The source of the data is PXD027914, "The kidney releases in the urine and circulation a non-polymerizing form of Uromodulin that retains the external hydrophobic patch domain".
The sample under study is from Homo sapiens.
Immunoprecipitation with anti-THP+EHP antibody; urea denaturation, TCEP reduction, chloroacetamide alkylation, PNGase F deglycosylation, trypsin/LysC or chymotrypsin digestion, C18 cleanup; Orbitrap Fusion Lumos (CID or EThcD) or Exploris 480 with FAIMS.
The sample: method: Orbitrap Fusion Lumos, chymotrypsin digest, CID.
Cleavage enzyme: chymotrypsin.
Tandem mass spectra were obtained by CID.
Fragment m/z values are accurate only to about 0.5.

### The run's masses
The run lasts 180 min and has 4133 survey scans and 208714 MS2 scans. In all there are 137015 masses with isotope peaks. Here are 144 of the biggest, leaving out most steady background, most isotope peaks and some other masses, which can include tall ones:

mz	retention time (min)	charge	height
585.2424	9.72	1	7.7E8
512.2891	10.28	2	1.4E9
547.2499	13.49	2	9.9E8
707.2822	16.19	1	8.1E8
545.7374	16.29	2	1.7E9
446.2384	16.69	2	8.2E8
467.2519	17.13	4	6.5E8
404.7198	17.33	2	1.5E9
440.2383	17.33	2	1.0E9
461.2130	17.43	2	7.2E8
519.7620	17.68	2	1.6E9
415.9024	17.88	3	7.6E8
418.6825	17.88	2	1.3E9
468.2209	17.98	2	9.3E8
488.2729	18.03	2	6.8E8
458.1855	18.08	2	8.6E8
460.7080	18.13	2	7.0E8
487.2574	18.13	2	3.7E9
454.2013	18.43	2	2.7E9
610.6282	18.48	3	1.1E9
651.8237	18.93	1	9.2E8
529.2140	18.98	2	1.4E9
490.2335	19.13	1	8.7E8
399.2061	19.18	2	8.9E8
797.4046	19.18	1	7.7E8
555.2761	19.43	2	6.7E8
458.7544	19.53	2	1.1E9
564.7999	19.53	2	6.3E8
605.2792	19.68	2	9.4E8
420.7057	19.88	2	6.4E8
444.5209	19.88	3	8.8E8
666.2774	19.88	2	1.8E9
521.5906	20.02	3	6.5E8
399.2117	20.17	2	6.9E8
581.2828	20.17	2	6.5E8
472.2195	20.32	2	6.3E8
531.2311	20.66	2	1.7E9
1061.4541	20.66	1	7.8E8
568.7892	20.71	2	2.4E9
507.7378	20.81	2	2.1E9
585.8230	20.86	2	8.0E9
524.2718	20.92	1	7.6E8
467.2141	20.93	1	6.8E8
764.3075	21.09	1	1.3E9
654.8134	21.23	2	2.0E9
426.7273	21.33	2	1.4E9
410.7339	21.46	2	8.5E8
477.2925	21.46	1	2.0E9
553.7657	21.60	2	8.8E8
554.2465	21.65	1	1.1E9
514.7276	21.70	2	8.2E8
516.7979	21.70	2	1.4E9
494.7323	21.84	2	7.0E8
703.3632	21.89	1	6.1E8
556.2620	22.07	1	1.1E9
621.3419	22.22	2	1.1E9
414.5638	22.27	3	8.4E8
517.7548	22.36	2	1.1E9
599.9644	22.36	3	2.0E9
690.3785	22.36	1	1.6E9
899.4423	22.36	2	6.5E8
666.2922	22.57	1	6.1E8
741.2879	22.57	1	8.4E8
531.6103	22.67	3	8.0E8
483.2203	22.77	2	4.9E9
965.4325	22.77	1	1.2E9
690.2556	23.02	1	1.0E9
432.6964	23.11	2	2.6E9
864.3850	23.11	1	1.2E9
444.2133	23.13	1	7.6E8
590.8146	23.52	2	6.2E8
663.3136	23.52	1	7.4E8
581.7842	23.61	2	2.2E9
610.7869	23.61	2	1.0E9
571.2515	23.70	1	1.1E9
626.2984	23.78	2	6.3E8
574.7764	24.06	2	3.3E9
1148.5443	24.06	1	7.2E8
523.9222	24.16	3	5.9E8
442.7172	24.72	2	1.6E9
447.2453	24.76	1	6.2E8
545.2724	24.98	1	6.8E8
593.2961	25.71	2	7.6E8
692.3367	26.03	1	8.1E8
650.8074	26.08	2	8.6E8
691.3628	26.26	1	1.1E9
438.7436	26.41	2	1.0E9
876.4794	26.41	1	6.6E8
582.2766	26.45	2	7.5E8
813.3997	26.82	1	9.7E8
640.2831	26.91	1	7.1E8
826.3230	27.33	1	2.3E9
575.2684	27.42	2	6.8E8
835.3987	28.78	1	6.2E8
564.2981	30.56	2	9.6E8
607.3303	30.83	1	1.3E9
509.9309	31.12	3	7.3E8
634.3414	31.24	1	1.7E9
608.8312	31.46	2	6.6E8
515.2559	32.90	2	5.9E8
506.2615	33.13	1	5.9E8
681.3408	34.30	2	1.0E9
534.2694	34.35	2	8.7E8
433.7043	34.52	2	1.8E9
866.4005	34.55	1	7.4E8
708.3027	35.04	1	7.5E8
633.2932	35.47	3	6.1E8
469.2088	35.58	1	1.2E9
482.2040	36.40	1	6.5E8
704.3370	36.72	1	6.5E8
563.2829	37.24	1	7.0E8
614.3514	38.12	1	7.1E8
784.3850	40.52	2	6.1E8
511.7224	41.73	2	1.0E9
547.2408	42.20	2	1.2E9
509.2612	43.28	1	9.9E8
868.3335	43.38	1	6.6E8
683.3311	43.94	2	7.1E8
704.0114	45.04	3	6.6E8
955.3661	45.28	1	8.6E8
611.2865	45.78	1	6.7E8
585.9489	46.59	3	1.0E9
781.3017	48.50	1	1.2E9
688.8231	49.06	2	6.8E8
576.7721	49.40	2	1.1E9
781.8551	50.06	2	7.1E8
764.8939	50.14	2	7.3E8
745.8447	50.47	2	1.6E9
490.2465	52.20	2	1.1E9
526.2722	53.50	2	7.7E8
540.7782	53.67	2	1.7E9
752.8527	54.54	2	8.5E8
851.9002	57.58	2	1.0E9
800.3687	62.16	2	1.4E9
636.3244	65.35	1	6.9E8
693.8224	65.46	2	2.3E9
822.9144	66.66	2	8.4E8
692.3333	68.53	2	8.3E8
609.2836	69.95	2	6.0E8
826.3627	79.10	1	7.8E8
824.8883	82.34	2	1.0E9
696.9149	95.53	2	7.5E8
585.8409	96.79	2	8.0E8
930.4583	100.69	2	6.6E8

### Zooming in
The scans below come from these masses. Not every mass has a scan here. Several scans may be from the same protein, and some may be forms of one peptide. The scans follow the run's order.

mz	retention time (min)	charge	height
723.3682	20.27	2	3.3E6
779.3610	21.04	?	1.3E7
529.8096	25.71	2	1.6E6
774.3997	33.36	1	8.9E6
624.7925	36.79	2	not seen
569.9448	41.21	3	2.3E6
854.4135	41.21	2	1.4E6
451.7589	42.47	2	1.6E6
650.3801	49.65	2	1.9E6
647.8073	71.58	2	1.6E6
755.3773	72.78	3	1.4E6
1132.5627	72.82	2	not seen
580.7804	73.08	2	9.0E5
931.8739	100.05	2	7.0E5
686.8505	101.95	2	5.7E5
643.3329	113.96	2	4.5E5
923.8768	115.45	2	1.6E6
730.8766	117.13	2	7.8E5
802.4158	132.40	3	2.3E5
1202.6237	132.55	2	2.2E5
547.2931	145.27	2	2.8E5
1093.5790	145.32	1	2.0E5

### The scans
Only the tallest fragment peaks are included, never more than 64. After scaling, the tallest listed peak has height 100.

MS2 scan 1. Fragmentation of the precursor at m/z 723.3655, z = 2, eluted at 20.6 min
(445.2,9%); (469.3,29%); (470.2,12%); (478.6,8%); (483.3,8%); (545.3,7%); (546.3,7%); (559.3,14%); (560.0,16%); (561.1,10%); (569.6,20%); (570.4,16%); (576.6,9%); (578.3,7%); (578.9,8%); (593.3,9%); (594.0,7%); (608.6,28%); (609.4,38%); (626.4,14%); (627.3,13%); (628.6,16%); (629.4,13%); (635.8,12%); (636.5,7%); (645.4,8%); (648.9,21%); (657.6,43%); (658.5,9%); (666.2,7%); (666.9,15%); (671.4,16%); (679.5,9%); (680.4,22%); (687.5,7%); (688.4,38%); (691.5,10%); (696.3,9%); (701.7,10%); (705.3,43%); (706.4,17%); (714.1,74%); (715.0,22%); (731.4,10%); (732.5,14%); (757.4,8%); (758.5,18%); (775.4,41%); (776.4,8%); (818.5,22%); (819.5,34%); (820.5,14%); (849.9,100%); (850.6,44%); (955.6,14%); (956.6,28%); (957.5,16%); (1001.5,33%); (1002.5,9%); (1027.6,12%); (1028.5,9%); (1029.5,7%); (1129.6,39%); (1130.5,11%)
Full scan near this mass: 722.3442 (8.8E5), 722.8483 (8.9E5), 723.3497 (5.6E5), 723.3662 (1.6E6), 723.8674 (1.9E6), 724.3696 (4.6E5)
Peptide call: SRESVESPEQKGL
Estimated probability: 0.99
What each peak is: y4 = 445.2, b5 = 559.3, y6 = 671.4, b6 = 688.4, precursor-H2O++ = 714.1, b7-H2O = 757.4, y7 = 758.5, b7 = 775.4, b7 M+1 = 776.4, b9 = 1001.5, b9 M+1 = 1002.5, b10 = 1129.6, b10 M+1 = 1130.5

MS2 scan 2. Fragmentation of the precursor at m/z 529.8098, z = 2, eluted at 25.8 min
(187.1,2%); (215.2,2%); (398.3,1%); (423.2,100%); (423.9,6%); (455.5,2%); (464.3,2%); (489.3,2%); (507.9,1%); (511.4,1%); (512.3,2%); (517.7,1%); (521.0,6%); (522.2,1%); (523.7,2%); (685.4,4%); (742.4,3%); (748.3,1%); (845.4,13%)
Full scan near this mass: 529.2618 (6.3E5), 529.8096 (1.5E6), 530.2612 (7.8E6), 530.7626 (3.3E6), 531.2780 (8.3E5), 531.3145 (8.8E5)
Peptide call: RQGFPVGKGL
Estimated probability: 0.90
What each peak is: b9++ = 464.3, b4 = 489.3, precursor-H2O++ = 521.0, b6 = 685.4, b7 = 742.4

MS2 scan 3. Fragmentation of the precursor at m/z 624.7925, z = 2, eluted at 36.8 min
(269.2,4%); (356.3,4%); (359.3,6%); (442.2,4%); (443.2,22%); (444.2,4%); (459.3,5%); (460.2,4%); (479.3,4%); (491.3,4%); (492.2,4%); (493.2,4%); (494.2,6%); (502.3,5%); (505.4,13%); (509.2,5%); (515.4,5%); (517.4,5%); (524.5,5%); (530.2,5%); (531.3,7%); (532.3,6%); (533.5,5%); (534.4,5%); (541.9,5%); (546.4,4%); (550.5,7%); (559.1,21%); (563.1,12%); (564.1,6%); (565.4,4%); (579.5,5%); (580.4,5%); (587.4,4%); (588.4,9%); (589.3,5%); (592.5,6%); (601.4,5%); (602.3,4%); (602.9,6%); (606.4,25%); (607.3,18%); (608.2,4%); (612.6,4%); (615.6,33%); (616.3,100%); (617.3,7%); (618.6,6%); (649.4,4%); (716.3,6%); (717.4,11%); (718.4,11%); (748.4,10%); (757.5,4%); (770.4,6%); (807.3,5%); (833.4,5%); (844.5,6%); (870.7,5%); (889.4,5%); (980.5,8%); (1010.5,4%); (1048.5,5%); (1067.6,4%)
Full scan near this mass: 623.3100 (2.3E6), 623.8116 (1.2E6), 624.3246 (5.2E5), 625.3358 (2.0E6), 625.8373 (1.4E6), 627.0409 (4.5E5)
Peptide call: ISDDTTHPISY
Estimated probability: 0.99
What each peak is: y2 = 269.2, y4 = 479.3, b5 = 532.3, precursor-H2O++ = 615.6, y5 = 616.3, y5 M+1 = 617.3, y6 = 717.4, b7 = 770.4, b9 = 980.5, y9 = 1048.5, b10 = 1067.6

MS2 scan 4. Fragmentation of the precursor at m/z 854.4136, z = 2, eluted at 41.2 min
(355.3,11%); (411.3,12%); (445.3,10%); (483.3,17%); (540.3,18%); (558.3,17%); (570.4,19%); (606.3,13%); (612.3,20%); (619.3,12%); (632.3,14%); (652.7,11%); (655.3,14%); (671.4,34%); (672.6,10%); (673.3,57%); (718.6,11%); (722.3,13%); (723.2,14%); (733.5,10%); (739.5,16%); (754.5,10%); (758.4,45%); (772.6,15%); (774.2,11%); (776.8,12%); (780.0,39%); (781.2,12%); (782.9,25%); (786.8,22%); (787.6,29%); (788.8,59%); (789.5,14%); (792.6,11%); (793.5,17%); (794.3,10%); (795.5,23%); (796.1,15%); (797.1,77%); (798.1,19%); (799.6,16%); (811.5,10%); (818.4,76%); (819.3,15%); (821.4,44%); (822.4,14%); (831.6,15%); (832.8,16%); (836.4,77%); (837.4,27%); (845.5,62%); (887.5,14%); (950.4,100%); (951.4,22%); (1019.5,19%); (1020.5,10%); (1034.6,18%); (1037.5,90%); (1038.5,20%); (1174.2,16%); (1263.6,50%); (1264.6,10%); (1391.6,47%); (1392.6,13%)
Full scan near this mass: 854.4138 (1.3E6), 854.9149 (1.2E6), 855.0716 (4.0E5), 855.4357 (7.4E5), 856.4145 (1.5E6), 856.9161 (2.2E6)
Relative to scan 1, the neutral mass is about 262.10 Da heavier. Recurring here: that scan's y4, y6 and y7. Moved by the same mass: that scan's b5 to 821.4 (b7 here), b6 to 950.4 (b8 here), b7 to 1037.5 (b9 here), b9 to 1263.6 (b11 here), b10 to 1391.6 (b12 here).
Peptide call: N[Deamidated]FSRESVESPEQKGL
Estimated probability: 0.98
What each peak is: y4 = 445.3, b11++ = 632.3, y6 = 671.4, b6 = 722.3, y7 = 758.4, y14++ = 797.1, b7 = 821.4, b7 M+1 = 822.4, precursor-H2O++ = 845.5, y8 = 887.5, b8 = 950.4, b8 M+1 = 951.4, b9-H2O = 1019.5, b9 = 1037.5, b9 M+1 = 1038.5, b11 = 1263.6, b11 M+1 = 1264.6, b12 = 1391.6, b12 M+1 = 1392.6

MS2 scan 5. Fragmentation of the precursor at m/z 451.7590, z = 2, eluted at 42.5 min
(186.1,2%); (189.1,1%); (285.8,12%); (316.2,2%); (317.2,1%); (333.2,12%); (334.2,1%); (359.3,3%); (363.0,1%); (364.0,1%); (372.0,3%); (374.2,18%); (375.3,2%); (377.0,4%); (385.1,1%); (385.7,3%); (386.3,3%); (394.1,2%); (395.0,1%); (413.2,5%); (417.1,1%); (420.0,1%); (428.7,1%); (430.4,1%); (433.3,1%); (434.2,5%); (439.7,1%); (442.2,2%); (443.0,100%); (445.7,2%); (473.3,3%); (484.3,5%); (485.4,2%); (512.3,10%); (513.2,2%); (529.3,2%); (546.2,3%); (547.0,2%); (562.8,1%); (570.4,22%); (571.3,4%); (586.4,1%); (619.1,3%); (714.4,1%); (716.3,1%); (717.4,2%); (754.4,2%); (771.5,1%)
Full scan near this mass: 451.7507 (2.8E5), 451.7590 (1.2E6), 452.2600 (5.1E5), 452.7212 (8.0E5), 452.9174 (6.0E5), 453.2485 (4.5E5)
Peptide call: QGFPVGKGL
Estimated probability: 0.99
What each peak is: y6++ = 285.8, b3 = 333.2, y7++ = 359.3, y4 = 374.2, y4 M+1 = 375.3, b8++ = 386.3, b4-NH3 = 413.2, precursor-H2O++ = 443.0, y5 = 473.3, b5-NH3 = 512.3, b5-NH3 M+1 = 513.2, y6 = 570.4, y6 M+1 = 571.3

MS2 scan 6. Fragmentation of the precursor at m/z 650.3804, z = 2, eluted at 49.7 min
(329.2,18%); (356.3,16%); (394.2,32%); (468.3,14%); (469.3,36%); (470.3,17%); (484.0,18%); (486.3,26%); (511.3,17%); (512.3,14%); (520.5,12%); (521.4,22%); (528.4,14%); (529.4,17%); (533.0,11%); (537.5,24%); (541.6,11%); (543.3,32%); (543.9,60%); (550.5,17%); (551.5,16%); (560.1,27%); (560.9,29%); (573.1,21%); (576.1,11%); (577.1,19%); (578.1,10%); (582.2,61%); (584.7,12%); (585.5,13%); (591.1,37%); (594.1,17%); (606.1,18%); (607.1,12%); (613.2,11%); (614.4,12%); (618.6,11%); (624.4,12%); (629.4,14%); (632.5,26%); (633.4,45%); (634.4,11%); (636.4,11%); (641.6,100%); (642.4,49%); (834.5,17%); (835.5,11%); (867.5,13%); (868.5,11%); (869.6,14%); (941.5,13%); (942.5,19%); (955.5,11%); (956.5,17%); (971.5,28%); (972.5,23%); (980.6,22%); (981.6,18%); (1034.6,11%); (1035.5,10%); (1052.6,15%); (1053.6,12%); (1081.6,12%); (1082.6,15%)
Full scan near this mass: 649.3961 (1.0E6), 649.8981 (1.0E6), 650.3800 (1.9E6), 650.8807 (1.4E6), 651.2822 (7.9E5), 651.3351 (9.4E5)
Peptide call: SLKPTSGPVLTVT
Estimated probability: 0.99
What each peak is: b3 = 329.2, y11++ = 550.5, b12++ = 591.1, b6 = 614.4, y6 = 629.4, precursor-H2O++ = 641.6, b9 = 867.5, y10 = 971.5, b10 = 980.6, b11 = 1081.6

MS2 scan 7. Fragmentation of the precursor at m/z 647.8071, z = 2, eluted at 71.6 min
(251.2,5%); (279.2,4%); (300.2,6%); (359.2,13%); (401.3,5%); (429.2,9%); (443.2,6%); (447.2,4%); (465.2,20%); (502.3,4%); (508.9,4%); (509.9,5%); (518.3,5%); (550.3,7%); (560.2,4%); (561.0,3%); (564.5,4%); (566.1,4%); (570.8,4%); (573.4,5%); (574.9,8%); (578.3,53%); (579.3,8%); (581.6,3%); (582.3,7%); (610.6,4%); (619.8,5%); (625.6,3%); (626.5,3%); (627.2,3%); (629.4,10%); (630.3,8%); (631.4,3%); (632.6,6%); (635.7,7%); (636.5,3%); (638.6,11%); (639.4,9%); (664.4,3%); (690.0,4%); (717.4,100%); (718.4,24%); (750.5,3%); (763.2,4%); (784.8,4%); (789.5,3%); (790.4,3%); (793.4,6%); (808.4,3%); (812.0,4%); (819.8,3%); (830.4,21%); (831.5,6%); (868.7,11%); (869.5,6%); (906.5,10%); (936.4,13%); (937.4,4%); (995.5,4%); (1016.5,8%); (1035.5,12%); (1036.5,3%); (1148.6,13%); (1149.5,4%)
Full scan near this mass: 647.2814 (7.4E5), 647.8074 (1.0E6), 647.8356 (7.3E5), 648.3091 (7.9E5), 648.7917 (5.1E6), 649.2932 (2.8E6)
Peptide call: DYGEIPNFPRS
Estimated probability: 0.99
What each peak is: a2 = 251.2, b2 = 279.2, y3 = 359.2, b4-H2O = 447.2, b4 = 465.2, a5 = 550.3, b5 = 578.3, b5 M+1 = 579.3, precursor-H2O++ = 638.6, y6 = 717.4, y6 M+1 = 718.4, y7 = 830.4, y7 M+1 = 831.5, b8 = 936.4, b8 M+1 = 937.4, y9 = 1016.5

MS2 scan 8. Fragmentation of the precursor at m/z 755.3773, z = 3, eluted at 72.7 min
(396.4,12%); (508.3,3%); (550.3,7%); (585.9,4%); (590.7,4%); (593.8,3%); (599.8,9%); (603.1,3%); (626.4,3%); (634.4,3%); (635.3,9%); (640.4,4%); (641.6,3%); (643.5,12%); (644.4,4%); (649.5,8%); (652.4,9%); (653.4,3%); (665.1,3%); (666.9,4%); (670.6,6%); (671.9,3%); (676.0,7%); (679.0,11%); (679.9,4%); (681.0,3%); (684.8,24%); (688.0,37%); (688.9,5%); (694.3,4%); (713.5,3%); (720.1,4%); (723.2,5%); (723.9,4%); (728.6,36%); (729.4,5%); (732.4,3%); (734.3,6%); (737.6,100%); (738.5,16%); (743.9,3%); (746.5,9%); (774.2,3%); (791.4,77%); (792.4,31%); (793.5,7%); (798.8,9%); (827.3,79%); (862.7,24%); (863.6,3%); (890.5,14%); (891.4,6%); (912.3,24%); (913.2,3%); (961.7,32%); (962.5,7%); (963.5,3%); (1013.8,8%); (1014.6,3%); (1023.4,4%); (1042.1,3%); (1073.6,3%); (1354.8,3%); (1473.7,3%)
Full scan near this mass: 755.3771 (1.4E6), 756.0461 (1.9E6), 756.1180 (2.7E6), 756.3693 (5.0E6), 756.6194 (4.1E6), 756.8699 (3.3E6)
Peptide call: N[Deamidated]SSEQSQKGGLSVAVPGEIRGY
Estimated probability: 0.65
Could also be: NSSEQ[Deamidated]SQKGGLSVAVPGEIRGY, 0.10; NSSEQSQ[Deamidated]KGGLSVAVPGEIRGY, 0.05
Localization is not certain.
What each peak is (best match): y7++ = 396.4, y4 = 508.3, b12++ = 603.1, b6 = 634.4, b13-H2O++ = 643.5, b13++ = 652.4, b14-H2O++ or y14-H2O++ = 679.0, y14++ or b14++ = 688.0, y6 = 694.3, b15-H2O++ = 728.6, b15++ = 737.6, y7 = 791.4, y7 M+1 = 792.4, y8 or b8 = 890.5, y9 = 961.7, b20++ = 1013.8, b21++ = 1042.1, b15 = 1473.7

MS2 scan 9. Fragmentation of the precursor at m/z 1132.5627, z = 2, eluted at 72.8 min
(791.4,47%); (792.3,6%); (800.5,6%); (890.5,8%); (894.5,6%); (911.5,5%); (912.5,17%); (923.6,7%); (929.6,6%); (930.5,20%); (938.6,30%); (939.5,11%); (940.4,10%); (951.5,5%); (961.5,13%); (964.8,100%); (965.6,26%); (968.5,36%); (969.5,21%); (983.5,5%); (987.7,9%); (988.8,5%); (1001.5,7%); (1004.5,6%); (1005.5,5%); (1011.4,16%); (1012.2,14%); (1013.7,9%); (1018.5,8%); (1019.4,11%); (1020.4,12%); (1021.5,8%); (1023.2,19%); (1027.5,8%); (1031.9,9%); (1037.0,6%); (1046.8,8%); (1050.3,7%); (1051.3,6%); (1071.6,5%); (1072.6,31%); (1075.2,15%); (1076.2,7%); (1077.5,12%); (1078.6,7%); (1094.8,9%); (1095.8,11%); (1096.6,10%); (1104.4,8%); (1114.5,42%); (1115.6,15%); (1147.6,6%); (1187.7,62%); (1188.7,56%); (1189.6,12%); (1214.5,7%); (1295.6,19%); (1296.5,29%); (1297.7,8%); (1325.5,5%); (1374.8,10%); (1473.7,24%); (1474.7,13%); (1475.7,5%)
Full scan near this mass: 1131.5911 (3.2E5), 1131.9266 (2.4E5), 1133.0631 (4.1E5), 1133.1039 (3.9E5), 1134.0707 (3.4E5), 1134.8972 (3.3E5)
Peptide call: N[Deamidated]SSEQSQKGGLSVAVPGEIRGY
Estimated probability: 0.80
Could also be: NSSEQSQ[Deamidated]KGGLSVAVPGEIRGY, 0.05; NSSEQ[Deamidated]SQKGGLSVAVPGEIRGY, 0.05
Localization is not certain.
What each peak is (best match): y7 = 791.4, y7 M+1 = 792.3, y18++ = 923.6, b9-H2O = 929.6, b9-NH3 = 930.5, y9 = 961.5, b10 = 1004.5, b20++ = 1013.7, y21++ = 1075.2, y11 = 1147.6, y14 or b14 = 1374.8, b15 = 1473.7, b15 M+1 = 1474.7

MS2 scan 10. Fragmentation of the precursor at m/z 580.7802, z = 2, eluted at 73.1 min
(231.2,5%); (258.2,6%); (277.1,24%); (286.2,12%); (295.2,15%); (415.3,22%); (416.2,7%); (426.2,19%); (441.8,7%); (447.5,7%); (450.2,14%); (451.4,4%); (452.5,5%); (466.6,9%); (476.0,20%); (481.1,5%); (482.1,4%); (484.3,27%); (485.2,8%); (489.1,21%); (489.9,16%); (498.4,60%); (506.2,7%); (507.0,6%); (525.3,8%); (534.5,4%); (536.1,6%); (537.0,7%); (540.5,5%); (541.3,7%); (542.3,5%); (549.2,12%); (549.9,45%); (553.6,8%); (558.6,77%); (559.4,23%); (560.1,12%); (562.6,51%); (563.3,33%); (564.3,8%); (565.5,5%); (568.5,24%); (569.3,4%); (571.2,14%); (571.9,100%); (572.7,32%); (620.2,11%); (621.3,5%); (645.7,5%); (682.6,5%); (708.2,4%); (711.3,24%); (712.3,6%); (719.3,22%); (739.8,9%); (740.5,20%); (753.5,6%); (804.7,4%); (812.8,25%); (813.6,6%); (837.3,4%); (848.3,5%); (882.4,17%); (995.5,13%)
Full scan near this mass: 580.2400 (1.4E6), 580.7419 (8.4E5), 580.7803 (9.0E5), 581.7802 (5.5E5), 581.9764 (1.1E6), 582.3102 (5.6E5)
Peptide call: NAHSMGIGGGLF
Estimated probability: 0.90
What each peak is: a3 = 295.2, y5 = 450.2, b11++ = 498.4, b5 = 541.3, y6 = 563.3, y6 M+1 = 564.3, precursor-H2O++ = 571.9, y7 = 620.2, y7 M+1 = 621.3, b7 = 711.3, b7 M+1 = 712.3, b10 = 882.4, b11 = 995.5

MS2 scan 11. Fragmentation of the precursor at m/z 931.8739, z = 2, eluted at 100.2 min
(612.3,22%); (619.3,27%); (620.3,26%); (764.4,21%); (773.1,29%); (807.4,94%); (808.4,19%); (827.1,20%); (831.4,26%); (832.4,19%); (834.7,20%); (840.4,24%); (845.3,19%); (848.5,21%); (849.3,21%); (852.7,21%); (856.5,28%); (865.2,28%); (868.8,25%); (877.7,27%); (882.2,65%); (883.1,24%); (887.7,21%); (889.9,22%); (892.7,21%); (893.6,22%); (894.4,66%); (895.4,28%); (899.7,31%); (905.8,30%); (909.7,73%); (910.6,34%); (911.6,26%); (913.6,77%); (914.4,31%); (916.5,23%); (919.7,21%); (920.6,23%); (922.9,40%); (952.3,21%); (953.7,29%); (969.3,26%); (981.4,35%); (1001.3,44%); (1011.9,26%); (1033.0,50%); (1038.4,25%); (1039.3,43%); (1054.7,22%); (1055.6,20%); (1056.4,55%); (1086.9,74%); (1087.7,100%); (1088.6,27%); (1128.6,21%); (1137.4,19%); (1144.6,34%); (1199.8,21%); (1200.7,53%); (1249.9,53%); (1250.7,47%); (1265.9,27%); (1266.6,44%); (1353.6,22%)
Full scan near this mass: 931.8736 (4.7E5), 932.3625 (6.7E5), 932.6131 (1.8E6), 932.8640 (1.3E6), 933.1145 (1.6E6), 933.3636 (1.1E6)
Peptide call: NNEM[Oxidation]DDFSSPSITNEF
Estimated probability: 0.90
What each peak is: y7 = 807.4, y7 M+1 = 808.4, b7-NH3 = 865.2, b7 = 882.2, b7 M+1 = 883.1, y8 = 894.4, y8 M+1 = 895.4, precursor-H2O++ = 922.9, b8-NH3 = 952.3, b8 = 969.3, y9 = 981.4, b9-H2O = 1038.4, b9 = 1056.4, y10 = 1128.6, b12 = 1353.6

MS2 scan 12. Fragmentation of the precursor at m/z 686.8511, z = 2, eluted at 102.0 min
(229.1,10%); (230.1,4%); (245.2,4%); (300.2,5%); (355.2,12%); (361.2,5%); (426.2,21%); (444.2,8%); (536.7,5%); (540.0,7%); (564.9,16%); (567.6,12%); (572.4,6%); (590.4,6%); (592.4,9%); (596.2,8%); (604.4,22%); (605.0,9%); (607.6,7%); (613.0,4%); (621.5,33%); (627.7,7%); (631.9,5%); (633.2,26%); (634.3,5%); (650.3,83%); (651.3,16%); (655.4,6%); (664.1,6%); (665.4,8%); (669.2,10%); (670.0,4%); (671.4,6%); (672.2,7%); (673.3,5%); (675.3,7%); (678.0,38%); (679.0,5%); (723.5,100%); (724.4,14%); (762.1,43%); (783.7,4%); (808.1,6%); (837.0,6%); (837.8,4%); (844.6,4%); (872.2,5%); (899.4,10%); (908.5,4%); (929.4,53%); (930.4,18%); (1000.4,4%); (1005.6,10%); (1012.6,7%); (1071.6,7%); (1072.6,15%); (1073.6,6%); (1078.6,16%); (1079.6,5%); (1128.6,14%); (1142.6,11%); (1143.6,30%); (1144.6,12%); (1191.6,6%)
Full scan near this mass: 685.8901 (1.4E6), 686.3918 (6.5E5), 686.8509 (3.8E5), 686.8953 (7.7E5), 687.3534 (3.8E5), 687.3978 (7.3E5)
Peptide call: M[Oxidation]NVLPHLSAVEF
Estimated probability: 0.85
Could also be: NNRLENGMAQLI, 0.05
Another sequence also explains some of the peaks.
What each peak is (best match): b2-NH3 = 245.2, b3 = 361.2, b11++ or y11-H2O++ = 604.4, y6 = 665.4, precursor-H2O++ = 678.0, y8 = 899.4, b8 = 908.5, y9 = 1012.6, b10 = 1078.6, b10 M+1 = 1079.6

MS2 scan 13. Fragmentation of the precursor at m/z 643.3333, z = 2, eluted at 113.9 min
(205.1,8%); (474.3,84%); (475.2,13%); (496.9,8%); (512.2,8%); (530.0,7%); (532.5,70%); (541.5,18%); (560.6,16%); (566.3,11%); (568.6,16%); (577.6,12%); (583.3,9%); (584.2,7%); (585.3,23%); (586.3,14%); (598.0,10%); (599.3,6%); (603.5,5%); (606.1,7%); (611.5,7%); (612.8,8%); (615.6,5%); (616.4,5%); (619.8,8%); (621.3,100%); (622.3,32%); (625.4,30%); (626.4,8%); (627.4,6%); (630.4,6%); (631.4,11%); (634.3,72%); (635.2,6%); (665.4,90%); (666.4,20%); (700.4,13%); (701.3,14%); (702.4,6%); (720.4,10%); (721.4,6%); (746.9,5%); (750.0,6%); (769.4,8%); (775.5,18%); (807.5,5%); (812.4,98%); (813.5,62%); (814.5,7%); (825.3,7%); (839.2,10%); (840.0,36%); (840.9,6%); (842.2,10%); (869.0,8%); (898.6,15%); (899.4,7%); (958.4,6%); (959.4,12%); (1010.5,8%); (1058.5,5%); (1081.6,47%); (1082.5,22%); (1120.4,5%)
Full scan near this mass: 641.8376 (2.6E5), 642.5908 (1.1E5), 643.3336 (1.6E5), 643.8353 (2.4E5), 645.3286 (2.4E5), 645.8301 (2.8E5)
Peptide call: HVDTIVFPTAW
Estimated probability: 0.99
What each peak is: y1 = 205.1, y4 = 474.3, y4 M+1 = 475.2, b10++ = 541.5, b5 = 566.3, y5 = 621.3, y5 M+1 = 622.3, precursor-H2O++ = 634.3, b6 = 665.4, b6 M+1 = 666.4, y6 = 720.4, b7 = 812.4, b7 M+1 = 813.5, b9 = 1010.5, b10 = 1081.6, b10 M+1 = 1082.5

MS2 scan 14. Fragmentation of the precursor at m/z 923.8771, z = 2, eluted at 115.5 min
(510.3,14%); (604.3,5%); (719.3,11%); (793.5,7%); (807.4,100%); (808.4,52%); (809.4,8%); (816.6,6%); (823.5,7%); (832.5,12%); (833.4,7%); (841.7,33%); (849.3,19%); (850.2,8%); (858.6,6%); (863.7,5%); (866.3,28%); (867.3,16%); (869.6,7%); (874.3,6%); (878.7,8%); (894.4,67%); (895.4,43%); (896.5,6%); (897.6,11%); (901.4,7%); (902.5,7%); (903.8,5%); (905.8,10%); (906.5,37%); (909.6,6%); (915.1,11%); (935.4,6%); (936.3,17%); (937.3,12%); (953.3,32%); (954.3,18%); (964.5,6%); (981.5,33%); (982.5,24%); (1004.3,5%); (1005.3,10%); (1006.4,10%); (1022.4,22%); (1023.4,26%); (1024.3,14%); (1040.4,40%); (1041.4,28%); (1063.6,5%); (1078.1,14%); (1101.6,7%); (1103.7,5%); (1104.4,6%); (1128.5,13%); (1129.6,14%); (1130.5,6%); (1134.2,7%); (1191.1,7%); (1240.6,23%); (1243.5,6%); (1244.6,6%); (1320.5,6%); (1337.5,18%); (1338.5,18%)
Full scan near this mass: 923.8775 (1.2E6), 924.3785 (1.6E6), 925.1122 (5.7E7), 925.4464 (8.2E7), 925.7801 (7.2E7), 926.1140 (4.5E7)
Compared with scan 11, this peptide measures about 15.99 Da lighter. Recurring here: that scan's y7, y8, y9 and y10. Shifted by that mass: that scan's b7 to 866.3, b8 to 953.3, b9 to 1040.4, b12 to 1337.5.
Peptide call: NNEMDDFSSPSITNEF
Estimated probability: 0.90
What each peak is: y4 = 510.3, b5 = 604.3, b6 = 719.3, y7 = 807.4, y7 M+1 = 808.4, b7-NH3 = 849.3, b7-NH3 M+1 = 850.2, b7 = 866.3, b7 M+1 = 867.3, y8 = 894.4, y8 M+1 = 895.4, precursor-H2O++ = 915.1, b8-H2O = 935.4, b8-NH3 = 936.3, b8-NH3 M+1 = 937.3, b8 = 953.3, b8 M+1 = 954.3, y9-NH3 = 964.5, y9 = 981.5, y9 M+1 = 982.5, b9-H2O = 1022.4, b9-NH3 = 1023.4, b9-NH3 M+1 = 1024.3, b9 = 1040.4, b9 M+1 = 1041.4, y10 = 1128.5, y11 = 1243.5, y11 M+1 = 1244.6, b12-NH3 = 1320.5, b12 = 1337.5, b12 M+1 = 1338.5

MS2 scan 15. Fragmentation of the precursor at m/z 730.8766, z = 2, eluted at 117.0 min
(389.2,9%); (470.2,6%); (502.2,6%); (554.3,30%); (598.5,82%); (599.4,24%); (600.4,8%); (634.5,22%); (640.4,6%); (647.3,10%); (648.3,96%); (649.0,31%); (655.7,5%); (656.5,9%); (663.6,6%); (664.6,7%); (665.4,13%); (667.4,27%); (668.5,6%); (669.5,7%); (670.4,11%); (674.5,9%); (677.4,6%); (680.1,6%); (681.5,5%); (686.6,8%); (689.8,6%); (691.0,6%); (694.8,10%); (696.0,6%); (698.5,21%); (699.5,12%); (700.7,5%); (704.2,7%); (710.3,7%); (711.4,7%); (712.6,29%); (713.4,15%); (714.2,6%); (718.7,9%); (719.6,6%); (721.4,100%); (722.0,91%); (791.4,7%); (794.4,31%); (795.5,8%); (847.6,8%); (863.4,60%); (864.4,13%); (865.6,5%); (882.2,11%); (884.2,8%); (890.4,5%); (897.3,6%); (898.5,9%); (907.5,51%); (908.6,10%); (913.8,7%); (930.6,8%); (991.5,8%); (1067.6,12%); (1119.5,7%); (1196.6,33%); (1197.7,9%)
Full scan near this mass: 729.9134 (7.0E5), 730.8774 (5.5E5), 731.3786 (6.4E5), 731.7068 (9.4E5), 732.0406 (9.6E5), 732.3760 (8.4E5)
Peptide call: VIEQQPVLC[Carbamidomethyl]EVF
Estimated probability: 0.99
What each peak is: b4 = 470.2, y4 = 554.3, b5 = 598.5, b5 M+1 = 599.4, y5 = 667.4, y5 M+1 = 668.5, b6-H2O = 677.4, precursor-H2O++ = 721.4, b7 = 794.4, b7 M+1 = 795.5, y7 = 863.4, y7 M+1 = 864.4, b8 = 907.5, b8 M+1 = 908.6, y8 = 991.5, b9 = 1067.6, y9 = 1119.5, b10 = 1196.6, b10 M+1 = 1197.7

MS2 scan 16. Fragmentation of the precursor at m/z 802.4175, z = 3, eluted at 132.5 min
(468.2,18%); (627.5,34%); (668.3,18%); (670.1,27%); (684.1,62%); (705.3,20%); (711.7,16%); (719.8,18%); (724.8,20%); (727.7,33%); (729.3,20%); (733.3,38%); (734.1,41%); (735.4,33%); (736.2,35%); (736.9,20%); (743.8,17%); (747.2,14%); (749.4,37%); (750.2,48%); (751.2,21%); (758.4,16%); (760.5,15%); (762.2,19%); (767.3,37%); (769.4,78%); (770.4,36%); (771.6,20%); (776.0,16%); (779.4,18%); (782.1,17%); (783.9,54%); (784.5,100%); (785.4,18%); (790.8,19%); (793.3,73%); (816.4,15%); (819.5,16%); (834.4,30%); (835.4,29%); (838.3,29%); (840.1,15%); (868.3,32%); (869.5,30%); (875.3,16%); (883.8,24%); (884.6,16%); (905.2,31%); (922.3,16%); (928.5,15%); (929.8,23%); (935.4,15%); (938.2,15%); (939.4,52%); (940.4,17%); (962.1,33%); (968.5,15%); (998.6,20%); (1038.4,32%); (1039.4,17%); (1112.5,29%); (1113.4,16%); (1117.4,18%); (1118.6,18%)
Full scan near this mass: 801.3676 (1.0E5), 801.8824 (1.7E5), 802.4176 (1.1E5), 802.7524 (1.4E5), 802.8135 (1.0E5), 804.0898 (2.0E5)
Peptide call: TAQIVKDIQAAGGIVTAEDLNNY isolated at M+1
Estimated probability: 0.90
What each peak is: b13++ = 627.5, b14++ = 684.1, b15++ = 733.3, y6 = 767.3, b16++ = 783.9, b17++ = 819.5, y7 = 838.3, y8-NH3 = 922.3, y8 = 939.4, y8 M+1 = 940.4, y9 = 1038.4, y9 M+1 = 1039.4

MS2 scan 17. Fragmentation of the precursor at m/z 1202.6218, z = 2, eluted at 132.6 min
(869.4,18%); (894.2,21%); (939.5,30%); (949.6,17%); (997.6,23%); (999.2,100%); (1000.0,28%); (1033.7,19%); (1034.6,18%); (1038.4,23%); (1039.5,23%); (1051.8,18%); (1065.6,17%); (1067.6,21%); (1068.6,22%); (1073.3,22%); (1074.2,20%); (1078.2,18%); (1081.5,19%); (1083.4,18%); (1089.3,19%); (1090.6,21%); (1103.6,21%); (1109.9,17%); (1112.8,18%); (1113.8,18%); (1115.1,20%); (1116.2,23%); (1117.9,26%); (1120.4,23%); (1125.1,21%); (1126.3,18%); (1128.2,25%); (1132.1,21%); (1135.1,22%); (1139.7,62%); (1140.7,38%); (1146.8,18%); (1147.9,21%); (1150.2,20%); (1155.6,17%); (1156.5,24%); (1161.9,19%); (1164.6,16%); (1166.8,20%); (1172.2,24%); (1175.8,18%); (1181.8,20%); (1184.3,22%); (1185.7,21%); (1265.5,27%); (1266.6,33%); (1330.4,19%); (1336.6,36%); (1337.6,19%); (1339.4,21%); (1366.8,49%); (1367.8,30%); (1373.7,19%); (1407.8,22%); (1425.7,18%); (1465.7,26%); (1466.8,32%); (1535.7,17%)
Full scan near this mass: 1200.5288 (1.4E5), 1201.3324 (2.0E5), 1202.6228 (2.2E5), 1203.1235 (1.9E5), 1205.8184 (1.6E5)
Peptide call: TAQIVKDIQAAGGIVTAEDLNNY
Estimated probability: 0.90
What each peak is: b8 = 869.4, y8 = 939.5, b9 = 997.6, y9 = 1038.4, b10 = 1068.6, b11 = 1139.7, b11 M+1 = 1140.7, y12 = 1265.5, y13 = 1336.6, y13 M+1 = 1337.6, b14 = 1366.8, b14 M+1 = 1367.8, y14 = 1407.8, b15 = 1465.7, y15 = 1535.7

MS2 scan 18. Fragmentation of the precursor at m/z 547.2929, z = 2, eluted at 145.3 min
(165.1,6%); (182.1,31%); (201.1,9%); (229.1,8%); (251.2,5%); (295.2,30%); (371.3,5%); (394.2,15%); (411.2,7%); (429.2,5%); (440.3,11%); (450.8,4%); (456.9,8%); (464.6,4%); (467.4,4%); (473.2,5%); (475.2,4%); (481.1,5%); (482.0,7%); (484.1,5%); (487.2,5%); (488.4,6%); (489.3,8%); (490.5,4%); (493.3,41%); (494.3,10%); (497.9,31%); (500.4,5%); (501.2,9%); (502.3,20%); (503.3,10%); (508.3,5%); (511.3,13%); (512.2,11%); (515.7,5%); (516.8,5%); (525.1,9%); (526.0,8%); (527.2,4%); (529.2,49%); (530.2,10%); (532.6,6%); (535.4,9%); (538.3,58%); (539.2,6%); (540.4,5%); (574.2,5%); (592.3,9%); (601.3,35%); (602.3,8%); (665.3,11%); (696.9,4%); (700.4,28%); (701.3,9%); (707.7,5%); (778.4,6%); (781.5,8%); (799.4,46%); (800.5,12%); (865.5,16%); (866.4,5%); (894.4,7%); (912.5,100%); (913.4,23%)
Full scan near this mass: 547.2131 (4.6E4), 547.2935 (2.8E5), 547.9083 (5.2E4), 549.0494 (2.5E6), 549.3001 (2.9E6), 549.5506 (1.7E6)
Peptide call: N[Deamidated]ISLGDVVLY
Estimated probability: 0.98
What each peak is: y1-NH3 = 165.1, y1 = 182.1, a2 = 201.1, b2 = 229.1, y2 = 295.2, y3 = 394.2, b4-H2O = 411.2, b4 = 429.2, y4-H2O = 475.2, y4 = 493.3, y4 M+1 = 494.3, precursor-H2O++ = 538.3, b6 = 601.3, b6 M+1 = 602.3, y6 = 665.3, b7 = 700.4, b7 M+1 = 701.3, y7 = 778.4, b8-H2O = 781.5, b8 = 799.4, b8 M+1 = 800.5, y8 = 865.5, y8 M+1 = 866.4, b9 = 912.5, b9 M+1 = 913.4

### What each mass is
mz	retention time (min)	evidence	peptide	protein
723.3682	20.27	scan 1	SRESVESPEQKGL	GGT1
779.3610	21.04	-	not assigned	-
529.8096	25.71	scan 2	RQGFPVGKGL	GGT1 (or a close relative)
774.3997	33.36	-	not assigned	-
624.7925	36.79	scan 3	ISDDTTHPISY	GGT1 (or a close relative)
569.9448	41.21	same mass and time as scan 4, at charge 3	N[Deamidated]FSRESVESPEQKGL	GGT1
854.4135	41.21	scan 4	N[Deamidated]FSRESVESPEQKGL	GGT1
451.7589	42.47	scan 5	QGFPVGKGL	GGT1 (or a close relative)
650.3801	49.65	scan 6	SLKPTSGPVLTVT	VNN1
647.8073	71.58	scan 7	DYGEIPNFPRS	PNP
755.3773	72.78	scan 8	N[Deamidated]SSEQSQKGGLSVAVPGEIRGY (uncertain)	GGT1 (or a close relative), if the peptide is right
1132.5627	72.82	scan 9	N[Deamidated]SSEQSQKGGLSVAVPGEIRGY (site uncertain)	GGT1 (or a close relative)
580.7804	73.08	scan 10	NAHSMGIGGGLF	GGT1
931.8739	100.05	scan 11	NNEM[Oxidation]DDFSSPSITNEF	GGT1
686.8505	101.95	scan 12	M[Oxidation]NVLPHLSAVEF	VNN1
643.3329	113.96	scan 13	HVDTIVFPTAW	VNN1
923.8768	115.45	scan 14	NNEMDDFSSPSITNEF	GGT1
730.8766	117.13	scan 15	VIEQQPVLC[Carbamidomethyl]EVF	GGT1 (or a close relative)
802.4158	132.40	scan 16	TAQIVKDIQAAGGIVTAEDLNNY isolated at M+1	GGT1
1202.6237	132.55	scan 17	TAQIVKDIQAAGGIVTAEDLNNY	GGT1
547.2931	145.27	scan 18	N[Deamidated]ISLGDVVLY	GGT1
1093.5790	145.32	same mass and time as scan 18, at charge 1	N[Deamidated]ISLGDVVLY	GGT1

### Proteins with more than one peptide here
- Scans 1, 2, 3, 4, 5, 9, 10, 11, 14, 15, 16, 17 and 18: 11 peptides of Glutathione hydrolase 1 proenzyme (GGT1, P19440). These scans cover residues 79-90, 120-141, 165-174, 184-195, 234-256, 266-275, 297-311, 358-368 and 418-433 of its 569 residues. 5 of the peptides could also come from a close relative. Scan 8 may belong here too.
- Scans 6, 12 and 13: 3 peptides of Pantetheinase (VNN1, O95497). These scans cover residues 228-250 and 462-474 of its 513 residues.